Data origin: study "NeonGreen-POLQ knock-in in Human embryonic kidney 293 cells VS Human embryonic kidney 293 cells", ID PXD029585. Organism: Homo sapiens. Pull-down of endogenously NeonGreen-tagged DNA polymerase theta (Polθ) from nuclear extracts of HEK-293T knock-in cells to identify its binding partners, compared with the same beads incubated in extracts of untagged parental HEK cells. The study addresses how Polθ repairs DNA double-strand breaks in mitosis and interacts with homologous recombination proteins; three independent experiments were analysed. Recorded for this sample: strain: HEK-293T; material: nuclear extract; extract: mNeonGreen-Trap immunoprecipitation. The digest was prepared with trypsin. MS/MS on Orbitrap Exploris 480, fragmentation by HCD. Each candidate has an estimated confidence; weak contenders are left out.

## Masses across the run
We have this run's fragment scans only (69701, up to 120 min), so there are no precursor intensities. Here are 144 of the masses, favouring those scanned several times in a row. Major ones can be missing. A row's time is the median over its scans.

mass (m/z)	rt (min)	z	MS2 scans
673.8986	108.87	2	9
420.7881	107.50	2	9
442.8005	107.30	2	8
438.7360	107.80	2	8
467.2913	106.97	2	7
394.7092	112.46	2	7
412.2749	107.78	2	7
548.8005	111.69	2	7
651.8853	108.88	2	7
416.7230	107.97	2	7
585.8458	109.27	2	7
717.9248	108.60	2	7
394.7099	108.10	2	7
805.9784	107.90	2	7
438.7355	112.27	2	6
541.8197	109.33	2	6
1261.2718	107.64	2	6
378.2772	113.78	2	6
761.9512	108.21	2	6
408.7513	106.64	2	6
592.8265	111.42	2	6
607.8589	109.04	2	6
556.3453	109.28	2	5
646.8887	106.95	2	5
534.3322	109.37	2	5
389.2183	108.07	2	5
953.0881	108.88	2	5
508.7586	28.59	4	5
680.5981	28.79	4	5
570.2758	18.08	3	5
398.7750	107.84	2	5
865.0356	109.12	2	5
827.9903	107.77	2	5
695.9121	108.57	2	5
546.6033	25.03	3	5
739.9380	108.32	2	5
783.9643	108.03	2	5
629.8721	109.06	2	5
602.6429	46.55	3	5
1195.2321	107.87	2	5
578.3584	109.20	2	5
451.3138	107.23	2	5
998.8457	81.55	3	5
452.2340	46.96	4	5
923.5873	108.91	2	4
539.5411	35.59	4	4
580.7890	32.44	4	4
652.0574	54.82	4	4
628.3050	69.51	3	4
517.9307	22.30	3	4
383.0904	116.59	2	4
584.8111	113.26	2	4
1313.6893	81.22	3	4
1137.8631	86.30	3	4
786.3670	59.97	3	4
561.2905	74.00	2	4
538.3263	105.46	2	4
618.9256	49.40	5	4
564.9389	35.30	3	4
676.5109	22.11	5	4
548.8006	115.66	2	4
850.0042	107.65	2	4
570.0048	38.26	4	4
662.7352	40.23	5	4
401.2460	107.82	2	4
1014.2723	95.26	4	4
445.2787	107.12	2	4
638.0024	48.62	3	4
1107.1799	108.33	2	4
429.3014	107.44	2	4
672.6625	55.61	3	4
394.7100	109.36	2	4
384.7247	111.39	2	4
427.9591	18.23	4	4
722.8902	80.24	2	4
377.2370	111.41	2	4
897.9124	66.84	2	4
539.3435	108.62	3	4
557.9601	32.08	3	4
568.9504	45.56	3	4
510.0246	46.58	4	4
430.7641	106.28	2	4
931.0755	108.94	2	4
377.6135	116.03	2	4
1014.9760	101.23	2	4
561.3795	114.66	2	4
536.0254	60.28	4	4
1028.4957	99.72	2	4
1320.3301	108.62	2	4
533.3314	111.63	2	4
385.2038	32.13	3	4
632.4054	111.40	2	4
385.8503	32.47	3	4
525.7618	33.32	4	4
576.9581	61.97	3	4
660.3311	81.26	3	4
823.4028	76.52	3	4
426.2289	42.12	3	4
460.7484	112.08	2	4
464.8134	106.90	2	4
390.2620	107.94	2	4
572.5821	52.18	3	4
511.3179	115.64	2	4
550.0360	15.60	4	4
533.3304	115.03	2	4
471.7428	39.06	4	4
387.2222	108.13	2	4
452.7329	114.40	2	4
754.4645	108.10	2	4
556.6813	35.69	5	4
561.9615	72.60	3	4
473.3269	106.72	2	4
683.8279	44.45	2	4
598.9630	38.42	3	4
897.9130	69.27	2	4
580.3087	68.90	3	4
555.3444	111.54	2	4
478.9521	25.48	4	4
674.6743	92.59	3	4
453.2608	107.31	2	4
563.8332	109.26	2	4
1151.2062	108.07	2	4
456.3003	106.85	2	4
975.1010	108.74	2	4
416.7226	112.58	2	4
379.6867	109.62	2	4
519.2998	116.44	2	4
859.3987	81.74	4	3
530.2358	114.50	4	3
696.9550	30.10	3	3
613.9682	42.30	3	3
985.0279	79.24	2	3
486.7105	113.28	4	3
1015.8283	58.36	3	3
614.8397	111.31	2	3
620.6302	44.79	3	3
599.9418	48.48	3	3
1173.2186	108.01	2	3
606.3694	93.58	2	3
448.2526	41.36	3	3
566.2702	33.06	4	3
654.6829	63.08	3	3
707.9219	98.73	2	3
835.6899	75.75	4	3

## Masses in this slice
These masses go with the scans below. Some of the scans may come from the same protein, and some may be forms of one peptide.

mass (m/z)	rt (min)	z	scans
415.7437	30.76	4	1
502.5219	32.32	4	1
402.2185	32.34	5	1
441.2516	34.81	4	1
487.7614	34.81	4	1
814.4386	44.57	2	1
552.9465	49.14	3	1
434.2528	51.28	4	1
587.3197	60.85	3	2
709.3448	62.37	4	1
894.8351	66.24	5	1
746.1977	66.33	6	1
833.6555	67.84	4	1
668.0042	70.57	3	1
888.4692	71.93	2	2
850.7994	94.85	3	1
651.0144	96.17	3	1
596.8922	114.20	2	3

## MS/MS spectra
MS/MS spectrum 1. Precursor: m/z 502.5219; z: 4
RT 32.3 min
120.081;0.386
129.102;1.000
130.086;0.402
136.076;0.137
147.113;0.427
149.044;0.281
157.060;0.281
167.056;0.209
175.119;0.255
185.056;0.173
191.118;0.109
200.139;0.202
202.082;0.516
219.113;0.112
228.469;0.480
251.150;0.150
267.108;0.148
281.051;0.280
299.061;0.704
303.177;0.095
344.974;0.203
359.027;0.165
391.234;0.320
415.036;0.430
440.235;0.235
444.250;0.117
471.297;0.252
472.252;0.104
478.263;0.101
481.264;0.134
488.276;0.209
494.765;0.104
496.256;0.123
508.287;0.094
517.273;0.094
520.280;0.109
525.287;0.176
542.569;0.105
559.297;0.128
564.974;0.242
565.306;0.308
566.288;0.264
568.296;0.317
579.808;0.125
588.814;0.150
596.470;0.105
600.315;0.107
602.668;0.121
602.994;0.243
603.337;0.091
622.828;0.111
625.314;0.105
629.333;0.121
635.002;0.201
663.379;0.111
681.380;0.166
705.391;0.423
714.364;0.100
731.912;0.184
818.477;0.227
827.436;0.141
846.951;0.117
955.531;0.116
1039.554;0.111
First choice: SNLTEHEKIHIGEKPFK (secure, 99%)
Fragment assignments: imm F (120.081), y1-H2O (129.102), y1-NH3 (130.086), y1 (147.113), b2-NH3 (185.056), b2 (202.082), y3 (391.234), y12+++ (488.276), internal HEKI (508.287), y14+++ (564.974), y14+++ isotope (565.306), y15+++ (602.668), y11++ (663.379), y6 (705.391), y12++ (731.912), y7 (818.477), y14++ (846.951), y8 (955.531)

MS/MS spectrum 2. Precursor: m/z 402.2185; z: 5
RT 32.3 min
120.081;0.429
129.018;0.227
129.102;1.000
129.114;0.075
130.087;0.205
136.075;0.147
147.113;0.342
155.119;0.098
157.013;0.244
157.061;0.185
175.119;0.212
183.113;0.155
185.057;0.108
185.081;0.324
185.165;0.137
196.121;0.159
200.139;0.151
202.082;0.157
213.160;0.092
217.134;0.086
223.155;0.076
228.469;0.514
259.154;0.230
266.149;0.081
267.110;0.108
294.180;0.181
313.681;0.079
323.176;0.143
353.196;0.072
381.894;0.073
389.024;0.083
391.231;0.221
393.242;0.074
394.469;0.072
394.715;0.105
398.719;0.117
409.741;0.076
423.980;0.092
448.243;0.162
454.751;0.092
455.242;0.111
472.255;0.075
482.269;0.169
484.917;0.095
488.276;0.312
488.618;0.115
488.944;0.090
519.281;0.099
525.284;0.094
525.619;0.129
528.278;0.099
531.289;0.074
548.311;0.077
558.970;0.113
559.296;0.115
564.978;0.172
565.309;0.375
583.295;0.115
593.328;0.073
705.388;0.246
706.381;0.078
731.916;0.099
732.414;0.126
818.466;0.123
Same neutral mass as scan 1, at another charge and at about the same time. Shared peaks include that scan's b2, y1, y3, y6, y7, y12++, y12+++ and y14+++.
First choice: SNLTEHEKIHIGEKPFK (secure, 99%)
Fragment assignments: imm F (120.081), y1-H2O (129.102), y1-NH3 (130.087), y1 (147.113), b2-NH3 (185.057), y3++ (196.121), b2 (202.082), y2 (294.180), y6++ (353.196), y3 (391.231), y7++ (409.741), y12+++ (488.276), y13+++ (531.289), y14+++ (564.978), y6 (705.388), y12++ (731.916), y12++ isotope (732.414), y7 (818.466)

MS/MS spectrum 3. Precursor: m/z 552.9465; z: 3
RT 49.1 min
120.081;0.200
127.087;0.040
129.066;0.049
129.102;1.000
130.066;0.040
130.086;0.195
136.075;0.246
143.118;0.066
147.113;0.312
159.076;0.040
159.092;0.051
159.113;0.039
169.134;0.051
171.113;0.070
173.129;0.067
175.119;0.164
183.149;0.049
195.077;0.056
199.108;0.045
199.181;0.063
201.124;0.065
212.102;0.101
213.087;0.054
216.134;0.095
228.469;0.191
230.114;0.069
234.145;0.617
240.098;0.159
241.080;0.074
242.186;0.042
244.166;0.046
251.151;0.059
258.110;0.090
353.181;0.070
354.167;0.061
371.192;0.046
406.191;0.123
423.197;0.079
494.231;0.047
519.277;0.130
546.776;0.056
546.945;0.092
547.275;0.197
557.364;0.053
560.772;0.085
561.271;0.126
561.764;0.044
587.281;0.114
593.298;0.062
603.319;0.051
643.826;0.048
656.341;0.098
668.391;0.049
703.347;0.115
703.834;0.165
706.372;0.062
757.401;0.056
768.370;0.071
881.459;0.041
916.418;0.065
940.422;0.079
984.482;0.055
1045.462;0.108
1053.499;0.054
First choice: QEILKEMEHLGDSK (secure, 99%)
Fragment assignments: y1-H2O (129.102), y1-NH3 (130.086), internal LG-CO (143.118), y1 (147.113), internal LG (171.113), y2-H2O (216.134), a2 (230.114), y2 (234.145), b2-H2O (240.098), b2-NH3 (241.080), internal LK (242.186), internal HL (251.151), b2 (258.110), b3-H2O (353.181), b3-NH3 (354.167), b3 (371.192), y4 (406.191), internal HLGD (423.197), y5 (519.277), p-H2O+++ (546.945), p-NH3+++ (547.275), b9-H2O++ (560.772), b9-NH3++ (561.271), y10++ (587.281), y11++ (643.826), y6 (656.341), b12-H2O++ (703.347), b12-NH3++ (703.834), y8 (916.418), y9 (1045.462)

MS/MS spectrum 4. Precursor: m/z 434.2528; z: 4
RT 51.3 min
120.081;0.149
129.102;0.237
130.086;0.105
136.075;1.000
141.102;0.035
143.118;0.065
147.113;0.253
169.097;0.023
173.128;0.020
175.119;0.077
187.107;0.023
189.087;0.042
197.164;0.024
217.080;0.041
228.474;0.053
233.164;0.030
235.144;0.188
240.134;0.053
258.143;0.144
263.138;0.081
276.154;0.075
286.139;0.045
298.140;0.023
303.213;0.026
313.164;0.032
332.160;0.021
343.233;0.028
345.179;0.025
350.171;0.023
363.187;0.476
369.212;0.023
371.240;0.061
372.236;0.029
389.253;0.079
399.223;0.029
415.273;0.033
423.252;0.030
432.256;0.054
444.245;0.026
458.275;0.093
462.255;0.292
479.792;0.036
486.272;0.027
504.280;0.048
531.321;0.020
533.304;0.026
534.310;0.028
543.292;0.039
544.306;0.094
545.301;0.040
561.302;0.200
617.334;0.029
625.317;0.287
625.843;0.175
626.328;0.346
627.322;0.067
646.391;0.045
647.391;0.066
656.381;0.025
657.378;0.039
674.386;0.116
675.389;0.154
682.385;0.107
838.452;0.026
First choice: unassigned
Part of the spectrum fits: KFLDGIYVSEK [z=3] - y1 (147.113), y2 (276.154), y3 (363.187), b3 (389.253), y4 (462.255), b4 (504.280), b5 (561.302), y5 (625.317), b6 (674.386)

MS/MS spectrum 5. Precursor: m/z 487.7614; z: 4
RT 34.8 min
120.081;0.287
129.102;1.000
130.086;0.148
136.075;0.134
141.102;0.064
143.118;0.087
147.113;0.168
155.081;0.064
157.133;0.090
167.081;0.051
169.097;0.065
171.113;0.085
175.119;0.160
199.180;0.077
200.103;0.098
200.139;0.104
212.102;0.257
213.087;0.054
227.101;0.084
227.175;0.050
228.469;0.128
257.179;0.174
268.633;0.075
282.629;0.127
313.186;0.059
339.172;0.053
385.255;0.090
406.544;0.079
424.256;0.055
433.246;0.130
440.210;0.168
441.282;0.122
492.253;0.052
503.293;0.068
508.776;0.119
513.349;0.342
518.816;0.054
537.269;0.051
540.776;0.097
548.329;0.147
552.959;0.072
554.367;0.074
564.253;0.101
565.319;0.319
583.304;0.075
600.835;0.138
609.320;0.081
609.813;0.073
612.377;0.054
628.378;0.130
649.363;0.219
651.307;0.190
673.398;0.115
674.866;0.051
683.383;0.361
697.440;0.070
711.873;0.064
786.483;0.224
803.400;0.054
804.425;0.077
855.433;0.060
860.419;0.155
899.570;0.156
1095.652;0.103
First choice: NPDIPNPALAQREEQKK (secure, 99%)
Fragment assignments: y1-H2O (129.102), y1-NH3 (130.086), y1 (147.113), b2 (212.102), internal LAQ (313.186), y3-H2O (385.255), y11+++ (433.246), b4 (440.210), y8++ (508.776), b5 (537.269), y9++ (565.319), y10++ (600.835), y11++ (649.363), b6 (651.307)

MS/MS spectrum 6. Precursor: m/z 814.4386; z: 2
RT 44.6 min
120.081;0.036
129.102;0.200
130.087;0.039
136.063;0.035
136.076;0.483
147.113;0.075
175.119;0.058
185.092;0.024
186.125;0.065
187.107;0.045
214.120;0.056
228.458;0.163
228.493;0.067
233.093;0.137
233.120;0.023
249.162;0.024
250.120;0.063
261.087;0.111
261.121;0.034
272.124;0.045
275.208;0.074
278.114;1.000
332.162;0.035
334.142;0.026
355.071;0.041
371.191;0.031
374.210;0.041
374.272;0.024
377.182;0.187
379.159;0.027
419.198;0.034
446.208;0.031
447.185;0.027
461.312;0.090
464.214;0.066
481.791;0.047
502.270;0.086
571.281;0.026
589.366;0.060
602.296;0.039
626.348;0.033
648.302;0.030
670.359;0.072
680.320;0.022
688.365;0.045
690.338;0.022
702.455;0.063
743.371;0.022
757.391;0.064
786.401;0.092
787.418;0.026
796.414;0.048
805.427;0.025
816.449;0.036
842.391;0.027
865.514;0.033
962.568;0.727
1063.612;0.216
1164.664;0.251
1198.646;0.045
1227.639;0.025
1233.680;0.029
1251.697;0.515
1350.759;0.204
First choice: YNVSTTPYLQSVKK (secure, 99%)
Fragment assignments: y1-H2O (129.102), y1-NH3 (130.087), imm Y (136.076), y1 (147.113), internal NV-CO (186.125), internal VS (187.107), internal NV (214.120), a2 (250.120), b2-NH3 (261.087), internal PY (261.121), y2 (275.208), b2 (278.114), internal PYL (374.210), y3 (374.272), b3 (377.182), b4-H2O (446.208), b4-NH3 (447.185), y4 (461.312), b4 (464.214), y8++ (481.791), internal PYLQ (502.270), y5 (589.366), y11++ (626.348), b6-H2O (648.302), internal PYLQSV (688.365), y6 (702.455), p-H2O++ (805.427), y7 (865.514), y8 (962.568), y9 (1063.612), y10 (1164.664), y11-H2O (1233.680), y11 (1251.697), y12 (1350.759)

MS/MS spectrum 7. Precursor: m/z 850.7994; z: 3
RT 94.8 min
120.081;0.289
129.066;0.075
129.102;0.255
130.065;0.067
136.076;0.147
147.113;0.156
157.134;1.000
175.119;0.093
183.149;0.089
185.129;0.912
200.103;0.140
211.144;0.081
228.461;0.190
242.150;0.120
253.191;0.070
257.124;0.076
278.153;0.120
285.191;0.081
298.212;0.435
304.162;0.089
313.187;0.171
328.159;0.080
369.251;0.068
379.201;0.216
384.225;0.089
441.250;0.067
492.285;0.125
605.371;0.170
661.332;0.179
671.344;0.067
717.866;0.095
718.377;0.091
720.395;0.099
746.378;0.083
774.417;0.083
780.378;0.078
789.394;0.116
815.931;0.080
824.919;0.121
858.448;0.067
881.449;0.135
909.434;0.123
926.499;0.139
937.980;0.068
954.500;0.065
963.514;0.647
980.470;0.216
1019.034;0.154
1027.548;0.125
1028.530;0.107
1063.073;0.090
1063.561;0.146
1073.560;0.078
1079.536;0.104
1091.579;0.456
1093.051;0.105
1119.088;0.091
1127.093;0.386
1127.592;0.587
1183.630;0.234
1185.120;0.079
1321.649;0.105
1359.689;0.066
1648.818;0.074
First choice: AILAGAQPIEEMRHTIVDILTMK (secure, 99%)
Fragment assignments: internal AG (129.066), y1-H2O (129.102), y1 (147.113), a2 (157.134), internal PI-CO (183.149), b2 (185.129), internal AQ (200.103), internal PI (211.144), internal LAG (242.150), internal GAQ (257.124), y2 (278.153), b3 (298.212), internal LAGA (313.187), internal AGAQ (328.159), b4 (369.251), y3 (379.201), y4 (492.285), y5 (605.371), y6 (720.395), y14++ (858.448), y16-H2O++ (954.500), y16++ (963.514), y17-NH3++ (1019.034), y17++ (1027.548), y18++ (1063.073), y19++ (1091.579), y20++ (1127.093), y20++ isotope (1127.592), y21++ (1183.630)

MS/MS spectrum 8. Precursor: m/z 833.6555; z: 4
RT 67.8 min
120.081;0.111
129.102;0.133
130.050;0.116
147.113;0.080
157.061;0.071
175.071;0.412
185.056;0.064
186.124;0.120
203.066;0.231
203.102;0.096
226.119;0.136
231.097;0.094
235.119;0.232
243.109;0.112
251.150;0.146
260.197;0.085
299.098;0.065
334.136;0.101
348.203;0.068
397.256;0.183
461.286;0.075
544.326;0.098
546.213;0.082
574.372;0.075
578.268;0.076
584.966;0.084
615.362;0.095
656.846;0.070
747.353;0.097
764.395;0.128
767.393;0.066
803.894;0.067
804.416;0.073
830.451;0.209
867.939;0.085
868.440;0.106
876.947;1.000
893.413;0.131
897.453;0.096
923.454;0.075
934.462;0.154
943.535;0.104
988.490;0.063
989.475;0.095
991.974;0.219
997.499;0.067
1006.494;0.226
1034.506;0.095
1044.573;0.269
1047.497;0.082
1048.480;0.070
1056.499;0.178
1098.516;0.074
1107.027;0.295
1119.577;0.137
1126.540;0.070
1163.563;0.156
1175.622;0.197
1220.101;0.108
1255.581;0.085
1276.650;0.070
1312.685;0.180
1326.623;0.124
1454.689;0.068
First choice: DSNQTPHLLLTEDDPQSQHMTLSQAFHLK (secure, 99%)
Fragment assignments: imm F (120.081), y1-H2O (129.102), y1 (147.113), a2 (175.071), b2-H2O (185.056), b2 (203.066), internal TE-CO (203.102), internal PQ (226.119), internal TE (231.097), internal PH (235.119), internal NQ (243.109), internal HL (251.150), y2 (260.197), b3-H2O (299.098), internal PHL (348.203), y3 (397.256), internal PHLL (461.286), y4 (544.326), b5 (546.213), internal PHLLL (574.372), internal PQSQH (578.268), y15+++ (584.966), y5 (615.362), y11++ (656.846), y13++ (764.395), y7 (830.451), y15-H2O++ (867.939), y15-NH3++ (868.440), y15++ (876.947), b8 (893.413), y16++ (934.462), y8 (943.535), b9-H2O (988.490), b9-NH3 (989.475), y17++ (991.974), b9 (1006.494), y9 (1044.573), y18-H2O++ (1047.497), y18++ (1056.499), y19-NH3++ (1098.516), y19++ (1107.027), b10 (1119.577), y20++ (1163.563), y10 (1175.622), y21++ (1220.101), y22++ (1276.650), y11 (1312.685)
Apparently also in the isolation window: NVQAEEMVEFSSGLK [z=2] - y7 (767.393), y9 (997.499), y10 (1126.540), y11 (1255.581), y12 (1326.623), y13 (1454.689)

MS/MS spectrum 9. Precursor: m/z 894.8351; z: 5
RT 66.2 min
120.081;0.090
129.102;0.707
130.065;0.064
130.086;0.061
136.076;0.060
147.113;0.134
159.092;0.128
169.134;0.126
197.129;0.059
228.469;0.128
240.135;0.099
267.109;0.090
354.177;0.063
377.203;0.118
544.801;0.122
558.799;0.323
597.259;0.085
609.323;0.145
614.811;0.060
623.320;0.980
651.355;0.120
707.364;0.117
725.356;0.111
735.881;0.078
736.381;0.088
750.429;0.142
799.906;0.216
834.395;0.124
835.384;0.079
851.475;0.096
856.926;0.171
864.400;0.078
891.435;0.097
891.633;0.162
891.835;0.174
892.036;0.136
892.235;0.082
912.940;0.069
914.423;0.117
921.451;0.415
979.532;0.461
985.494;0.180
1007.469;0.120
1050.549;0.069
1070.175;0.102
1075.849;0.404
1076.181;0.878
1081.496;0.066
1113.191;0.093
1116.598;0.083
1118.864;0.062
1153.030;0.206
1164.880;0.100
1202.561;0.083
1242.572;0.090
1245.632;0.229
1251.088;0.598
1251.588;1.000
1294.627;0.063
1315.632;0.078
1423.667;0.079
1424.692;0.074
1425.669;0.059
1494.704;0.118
First choice: RPPNSVVTQHEPAGQNEKPVGSFWTTMAEEDEQRLFTEK (secure, 99%)
Fragment assignments: imm F (120.081), y1-H2O (129.102), y1-NH3 (130.086), y1 (147.113), imm W (159.092), internal PV-CO (169.134), internal PV (197.129), internal HE (267.109), internal PAGQ (354.177), y3 (377.203), b10++ (558.799), internal PAGQNE (597.259), b11-NH3++ (614.811), b11++ (623.320), b6 (651.355), b13++ (707.364), b14++ (735.881), b14++ isotope (736.381), b7 (750.429), b15++ (799.906), y21+++ (834.395), b8 (851.475), b16++ (856.926), p-NH3^5 (891.435), p-NH3^5 isotope (891.633), p-NH3^5 2nd isotope (891.835), p-NH3^5 3rd isotope (892.036), b17-NH3++ (912.940), y15++ (914.423), b17++ (921.451), b9 (979.532), b18++ (985.494), y16++ (1007.469), y8 (1050.549), y28+++ (1075.849), y28+++ isotope (1076.181), b10 (1116.598), y29+++ (1118.864), y19++ (1153.030), y20++ (1202.561), y21-NH3++ (1242.572), b11 (1245.632), y21++ (1251.088), y21++ isotope (1251.588), y10 (1294.627), y11 (1423.667), y12 (1494.704)

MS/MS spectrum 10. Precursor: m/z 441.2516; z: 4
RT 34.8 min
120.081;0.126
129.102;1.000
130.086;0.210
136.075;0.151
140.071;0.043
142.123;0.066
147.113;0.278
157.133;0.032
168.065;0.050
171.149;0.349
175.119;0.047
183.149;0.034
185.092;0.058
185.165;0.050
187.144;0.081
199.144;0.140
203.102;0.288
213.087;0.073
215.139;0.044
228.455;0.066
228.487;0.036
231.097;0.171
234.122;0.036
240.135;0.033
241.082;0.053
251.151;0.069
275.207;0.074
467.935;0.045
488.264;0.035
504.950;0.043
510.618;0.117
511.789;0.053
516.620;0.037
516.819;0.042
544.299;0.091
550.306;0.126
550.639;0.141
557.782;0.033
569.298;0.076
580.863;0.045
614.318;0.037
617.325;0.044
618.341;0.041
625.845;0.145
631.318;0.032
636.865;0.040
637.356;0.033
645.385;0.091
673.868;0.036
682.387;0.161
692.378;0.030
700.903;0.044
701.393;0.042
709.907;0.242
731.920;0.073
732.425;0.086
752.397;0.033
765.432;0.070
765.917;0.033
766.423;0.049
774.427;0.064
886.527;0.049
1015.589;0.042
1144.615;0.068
First choice: SIISRLM[Oxidation]AVEEELKK (uncertain, 60%)
Fragment assignments: y1-H2O (129.102), y1-NH3 (130.086), y1 (147.113), y2 (275.207), b11-H2O++ (614.318)

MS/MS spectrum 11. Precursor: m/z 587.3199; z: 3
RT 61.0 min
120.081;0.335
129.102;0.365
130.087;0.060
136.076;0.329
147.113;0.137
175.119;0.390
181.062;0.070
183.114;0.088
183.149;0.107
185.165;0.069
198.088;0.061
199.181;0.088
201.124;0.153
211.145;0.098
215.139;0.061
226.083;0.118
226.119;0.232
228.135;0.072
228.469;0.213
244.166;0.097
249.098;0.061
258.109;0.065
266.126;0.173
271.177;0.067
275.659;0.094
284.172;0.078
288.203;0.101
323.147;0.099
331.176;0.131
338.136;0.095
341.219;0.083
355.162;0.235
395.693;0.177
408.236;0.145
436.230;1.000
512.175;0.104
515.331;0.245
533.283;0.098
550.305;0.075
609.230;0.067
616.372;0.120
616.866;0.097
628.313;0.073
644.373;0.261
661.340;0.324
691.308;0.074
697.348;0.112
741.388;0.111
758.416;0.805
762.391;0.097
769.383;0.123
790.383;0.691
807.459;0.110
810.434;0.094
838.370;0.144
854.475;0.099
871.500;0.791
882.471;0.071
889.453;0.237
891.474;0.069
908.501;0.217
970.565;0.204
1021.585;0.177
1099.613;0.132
First choice: HQGLPQEVLNENLLR (secure, 99%)
Fragment assignments: y1 (175.119), internal LP-CO (183.149), internal LP (211.145), internal PQ (226.119), internal LN (228.135), b2-NH3 (249.098), internal QE (258.109), b2 (266.126), y2-NH3 (271.177), y2 (288.203), b3 (323.147), b6++ (331.176), internal NLL (341.219), internal PQE (355.162), b7++ (395.693), a4 (408.236), b4 (436.230), y4 (515.331), b5 (533.283), y9++ (550.305), y5 (644.373), b6 (661.340), y6-NH3 (741.388), y6 (758.416), a7 (762.391), b7 (790.383), y7-NH3 (854.475), y7 (871.500), b8 (889.453), y8 (970.565), y9 (1099.613)

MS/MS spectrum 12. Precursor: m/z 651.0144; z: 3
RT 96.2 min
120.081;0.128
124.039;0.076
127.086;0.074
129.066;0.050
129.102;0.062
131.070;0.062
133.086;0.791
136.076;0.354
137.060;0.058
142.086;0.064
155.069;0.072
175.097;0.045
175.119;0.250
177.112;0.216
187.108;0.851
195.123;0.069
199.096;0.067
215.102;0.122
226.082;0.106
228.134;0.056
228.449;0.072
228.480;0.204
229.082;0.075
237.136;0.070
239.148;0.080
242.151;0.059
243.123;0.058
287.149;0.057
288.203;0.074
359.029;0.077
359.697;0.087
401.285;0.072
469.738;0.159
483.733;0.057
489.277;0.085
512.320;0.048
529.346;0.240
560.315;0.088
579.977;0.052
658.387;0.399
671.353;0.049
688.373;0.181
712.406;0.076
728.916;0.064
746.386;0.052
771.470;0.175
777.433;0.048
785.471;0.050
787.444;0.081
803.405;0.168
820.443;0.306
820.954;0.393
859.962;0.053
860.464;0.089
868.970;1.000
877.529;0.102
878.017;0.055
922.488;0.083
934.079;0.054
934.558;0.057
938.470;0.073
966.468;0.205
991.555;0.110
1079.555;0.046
First choice: DVPSERYLGYLEQLLR (secure, 99%)
Fragment assignments: imm Y (136.076), y1 (175.119), a2 (187.108), b2 (215.102), internal QL (242.151), y2 (288.203), y3 (401.285), y4-NH3 (512.320), y4 (529.346), y5 (658.387), y11++ (712.406), internal PSERYL (746.386), y6 (771.470), y13++ (820.443), y14-H2O++ (859.962), y14-NH3++ (860.464), y14++ (868.970), y8 (991.555)

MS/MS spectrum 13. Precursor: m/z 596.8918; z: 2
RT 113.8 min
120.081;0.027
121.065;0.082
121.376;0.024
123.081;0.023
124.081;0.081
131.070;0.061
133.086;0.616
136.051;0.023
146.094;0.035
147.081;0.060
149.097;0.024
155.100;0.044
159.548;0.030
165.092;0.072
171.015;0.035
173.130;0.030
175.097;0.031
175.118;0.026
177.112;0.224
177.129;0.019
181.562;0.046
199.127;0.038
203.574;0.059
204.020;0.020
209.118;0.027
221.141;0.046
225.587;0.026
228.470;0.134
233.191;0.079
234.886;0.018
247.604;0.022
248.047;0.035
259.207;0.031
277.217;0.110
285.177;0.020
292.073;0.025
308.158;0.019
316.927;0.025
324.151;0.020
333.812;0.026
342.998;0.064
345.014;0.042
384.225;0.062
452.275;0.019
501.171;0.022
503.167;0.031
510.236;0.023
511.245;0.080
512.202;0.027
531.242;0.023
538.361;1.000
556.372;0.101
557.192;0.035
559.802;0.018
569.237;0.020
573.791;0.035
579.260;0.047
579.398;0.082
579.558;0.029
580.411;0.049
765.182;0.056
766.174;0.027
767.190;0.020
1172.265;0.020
First choice: unidentified

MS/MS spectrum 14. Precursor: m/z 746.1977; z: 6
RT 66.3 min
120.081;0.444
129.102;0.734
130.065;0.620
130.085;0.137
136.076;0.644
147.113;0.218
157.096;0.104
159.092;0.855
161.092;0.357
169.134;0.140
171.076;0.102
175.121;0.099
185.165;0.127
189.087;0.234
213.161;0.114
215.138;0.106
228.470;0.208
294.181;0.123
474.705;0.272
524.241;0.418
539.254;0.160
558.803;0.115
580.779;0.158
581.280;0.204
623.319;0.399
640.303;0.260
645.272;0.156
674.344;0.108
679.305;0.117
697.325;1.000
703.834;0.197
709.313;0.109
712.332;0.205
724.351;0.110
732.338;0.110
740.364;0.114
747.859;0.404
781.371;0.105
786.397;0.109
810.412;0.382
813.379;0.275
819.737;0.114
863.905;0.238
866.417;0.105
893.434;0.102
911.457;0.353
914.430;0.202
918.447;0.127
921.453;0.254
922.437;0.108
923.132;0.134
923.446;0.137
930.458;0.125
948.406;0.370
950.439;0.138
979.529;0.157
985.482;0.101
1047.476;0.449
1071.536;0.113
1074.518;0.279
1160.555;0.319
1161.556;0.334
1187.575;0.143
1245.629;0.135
First choice: RPPNSVVTQHEPAGQNEKPVGSFWTTMAEEDEQRLFTEK isolated at M+2 (probable, 90%)
Fragment assignments: imm F (120.081), y1-H2O (129.102), y1-NH3 (130.085), y1 (147.113), imm W (159.092), b10++ (558.803), b11++ (623.319), y11-NH3++ (703.834), y11++ (712.332), y12++ (747.859), y13++ (813.379), b23+++ (819.737), y14++ (863.905), y15++ (914.430), b17++ (921.453), b9 (979.529), b18++ (985.482), b11 (1245.629)

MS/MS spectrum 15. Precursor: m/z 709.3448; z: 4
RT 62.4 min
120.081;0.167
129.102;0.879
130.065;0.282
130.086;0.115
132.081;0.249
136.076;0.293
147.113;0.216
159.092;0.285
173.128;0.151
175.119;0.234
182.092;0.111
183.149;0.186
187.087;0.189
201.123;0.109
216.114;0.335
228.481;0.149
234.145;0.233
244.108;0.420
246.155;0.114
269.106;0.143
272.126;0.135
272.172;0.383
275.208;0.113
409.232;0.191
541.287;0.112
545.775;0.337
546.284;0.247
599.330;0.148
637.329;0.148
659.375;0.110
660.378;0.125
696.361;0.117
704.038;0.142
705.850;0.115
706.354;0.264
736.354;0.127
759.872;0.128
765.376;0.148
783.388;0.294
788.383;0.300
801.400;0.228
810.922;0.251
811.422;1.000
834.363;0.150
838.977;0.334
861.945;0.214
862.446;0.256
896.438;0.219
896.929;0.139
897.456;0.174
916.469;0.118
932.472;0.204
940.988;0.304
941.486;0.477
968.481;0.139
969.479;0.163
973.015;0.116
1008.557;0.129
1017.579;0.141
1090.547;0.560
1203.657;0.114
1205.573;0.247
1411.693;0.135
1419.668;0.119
First choice: EEVKEVSIEDTGVDVDPEKLEMESK (probable, 90%)
Fragment assignments: y1-H2O (129.102), y1-NH3 (130.086), y1 (147.113), y2 (234.145), internal GVD (272.126), y9++ (545.775), b6-H2O (696.361), y6 (736.354), y13++ (759.872), b7-H2O (783.388), y14++ (788.383), b7 (801.400), b8-NH3 (897.456), y9 (1090.547), y10 (1205.573), y12 (1419.668)

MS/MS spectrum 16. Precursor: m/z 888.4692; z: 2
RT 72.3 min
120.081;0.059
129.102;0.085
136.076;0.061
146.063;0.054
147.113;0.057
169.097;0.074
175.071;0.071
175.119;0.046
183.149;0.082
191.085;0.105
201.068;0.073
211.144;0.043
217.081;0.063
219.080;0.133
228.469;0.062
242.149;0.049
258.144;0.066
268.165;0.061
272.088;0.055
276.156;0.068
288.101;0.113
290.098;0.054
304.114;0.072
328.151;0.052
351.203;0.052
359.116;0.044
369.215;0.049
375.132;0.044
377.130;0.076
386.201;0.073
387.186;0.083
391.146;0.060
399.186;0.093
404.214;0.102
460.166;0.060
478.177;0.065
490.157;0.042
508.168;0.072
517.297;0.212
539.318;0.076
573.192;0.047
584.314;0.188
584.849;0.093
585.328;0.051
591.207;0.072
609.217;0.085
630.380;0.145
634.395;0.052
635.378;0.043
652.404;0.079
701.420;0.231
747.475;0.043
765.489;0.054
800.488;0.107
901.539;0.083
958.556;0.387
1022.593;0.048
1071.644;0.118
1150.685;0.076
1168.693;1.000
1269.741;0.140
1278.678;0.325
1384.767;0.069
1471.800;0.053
First choice: [Acetyl]-STPAVPQDLQLPPSQR (probable, 90%)
Fragment assignments: y1 (175.119), b3 (328.151), b4 (399.186), y5 (584.314), y11 (1278.678)

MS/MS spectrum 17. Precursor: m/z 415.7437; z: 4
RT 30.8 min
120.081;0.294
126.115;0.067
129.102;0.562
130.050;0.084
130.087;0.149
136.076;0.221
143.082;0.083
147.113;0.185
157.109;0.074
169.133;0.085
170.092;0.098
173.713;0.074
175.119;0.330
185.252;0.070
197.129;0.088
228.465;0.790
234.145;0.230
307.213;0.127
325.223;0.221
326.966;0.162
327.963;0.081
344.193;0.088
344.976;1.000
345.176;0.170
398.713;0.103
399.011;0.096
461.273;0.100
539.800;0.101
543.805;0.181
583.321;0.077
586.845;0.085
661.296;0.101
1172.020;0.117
First choice: KPVLGSYRGQIVQSK (secure, 99%)
Fragment assignments: y1-H2O (129.102), y1-NH3 (130.087), imm Y (136.076), y1 (147.113), y2 (234.145), b3-H2O (307.213), b3 (325.223), y3-H2O (344.193), y3-NH3 (345.176), y4 (461.273), y9++ (539.800), b10++ (543.805), y10++ (583.321)

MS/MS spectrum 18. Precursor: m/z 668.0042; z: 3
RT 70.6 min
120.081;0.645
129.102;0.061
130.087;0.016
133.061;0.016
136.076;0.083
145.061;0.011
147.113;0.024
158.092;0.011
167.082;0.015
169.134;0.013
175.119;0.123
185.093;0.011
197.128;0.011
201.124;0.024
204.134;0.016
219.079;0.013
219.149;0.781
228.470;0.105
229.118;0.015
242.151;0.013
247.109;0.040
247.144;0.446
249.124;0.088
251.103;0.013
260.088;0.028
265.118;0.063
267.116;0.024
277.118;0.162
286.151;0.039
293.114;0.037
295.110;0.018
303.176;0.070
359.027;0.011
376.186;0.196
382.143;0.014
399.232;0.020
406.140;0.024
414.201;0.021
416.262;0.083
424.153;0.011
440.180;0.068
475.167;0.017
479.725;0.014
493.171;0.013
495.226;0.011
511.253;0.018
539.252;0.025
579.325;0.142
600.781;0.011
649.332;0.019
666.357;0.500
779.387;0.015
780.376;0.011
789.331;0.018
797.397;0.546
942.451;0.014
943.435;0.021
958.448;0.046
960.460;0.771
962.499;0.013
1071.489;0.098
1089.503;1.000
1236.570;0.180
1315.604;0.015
First choice: IERLDTDDLDEIEKIAN (probable, 90%)
Fragment assignments: y1 (133.061), b3 (399.232), b8++ (479.725), b8 (958.448), b11 (1315.604)
Apparently also in the isolation window: VFEYMSYLQR [z=2] - y1 (175.119), b2 (247.144), y2 (303.176), b3 (376.186), y3 (416.262), b4 (539.252), y4 (579.325), y5 (666.357), y6 (797.397), y7 (960.460), y8 (1089.503), y9 (1236.570)

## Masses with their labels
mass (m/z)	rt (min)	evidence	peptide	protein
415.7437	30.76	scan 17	KPVLGSYRGQIVQSK	CKAP2
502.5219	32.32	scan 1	SNLTEHEKIHIGEKPFK	ZNF146
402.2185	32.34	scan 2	SNLTEHEKIHIGEKPFK	ZNF146
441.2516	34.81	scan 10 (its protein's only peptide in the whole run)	SIISRLM[Oxidation]AVEEELKK (uncertain)	RASAL2, if the peptide is right (rests on one peptide)
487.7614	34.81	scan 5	NPDIPNPALAQREEQKK	SMARCA1
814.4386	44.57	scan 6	YNVSTTPYLQSVKK	CKAP2
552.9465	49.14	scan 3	QEILKEMEHLGDSK	ZSCAN31
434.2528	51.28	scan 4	unknown	-
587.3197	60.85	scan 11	HQGLPQEVLNENLLR	CSN1S1 of Bos taurus, a contaminant
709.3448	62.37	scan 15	EEVKEVSIEDTGVDVDPEKLEMESK	CKAP2
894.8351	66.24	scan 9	RPPNSVVTQHEPAGQNEKPVGSFWTTMAEEDEQRLFTEK	CKAP2
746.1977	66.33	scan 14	RPPNSVVTQHEPAGQNEKPVGSFWTTMAEEDEQRLFTEK isolated at M+2	CKAP2
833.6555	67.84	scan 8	DSNQTPHLLLTEDDPQSQHMTLSQAFHLK	CKAP2
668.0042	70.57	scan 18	IERLDTDDLDEIEKIAN	DDX19A (or a close relative)
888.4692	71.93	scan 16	[Acetyl]-STPAVPQDLQLPPSQR	CKAP2
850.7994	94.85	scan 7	AILAGAQPIEEMRHTIVDILTMK	CKAP2
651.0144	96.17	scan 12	DVPSERYLGYLEQLLR	CSN1S1 of Bos taurus, a contaminant
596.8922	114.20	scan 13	unknown	-

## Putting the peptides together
- Scans 6, 7, 8, 9, 14, 15, 16 and 17: 7 peptides of Cytoskeleton-associated protein 2 (CKAP2, Q8WWK9). These scans cover residues 2-17, 123-151, 173-187, 384-422, 487-509, 528-552 and 592-605 of its 683 residues.
- Scans 11 and 12: 2 peptides of Alpha-S1-casein (CSN1S1, P02662, Bos taurus), a common contaminant. These scans cover residues 23-37 and 100-115 of its 214 residues.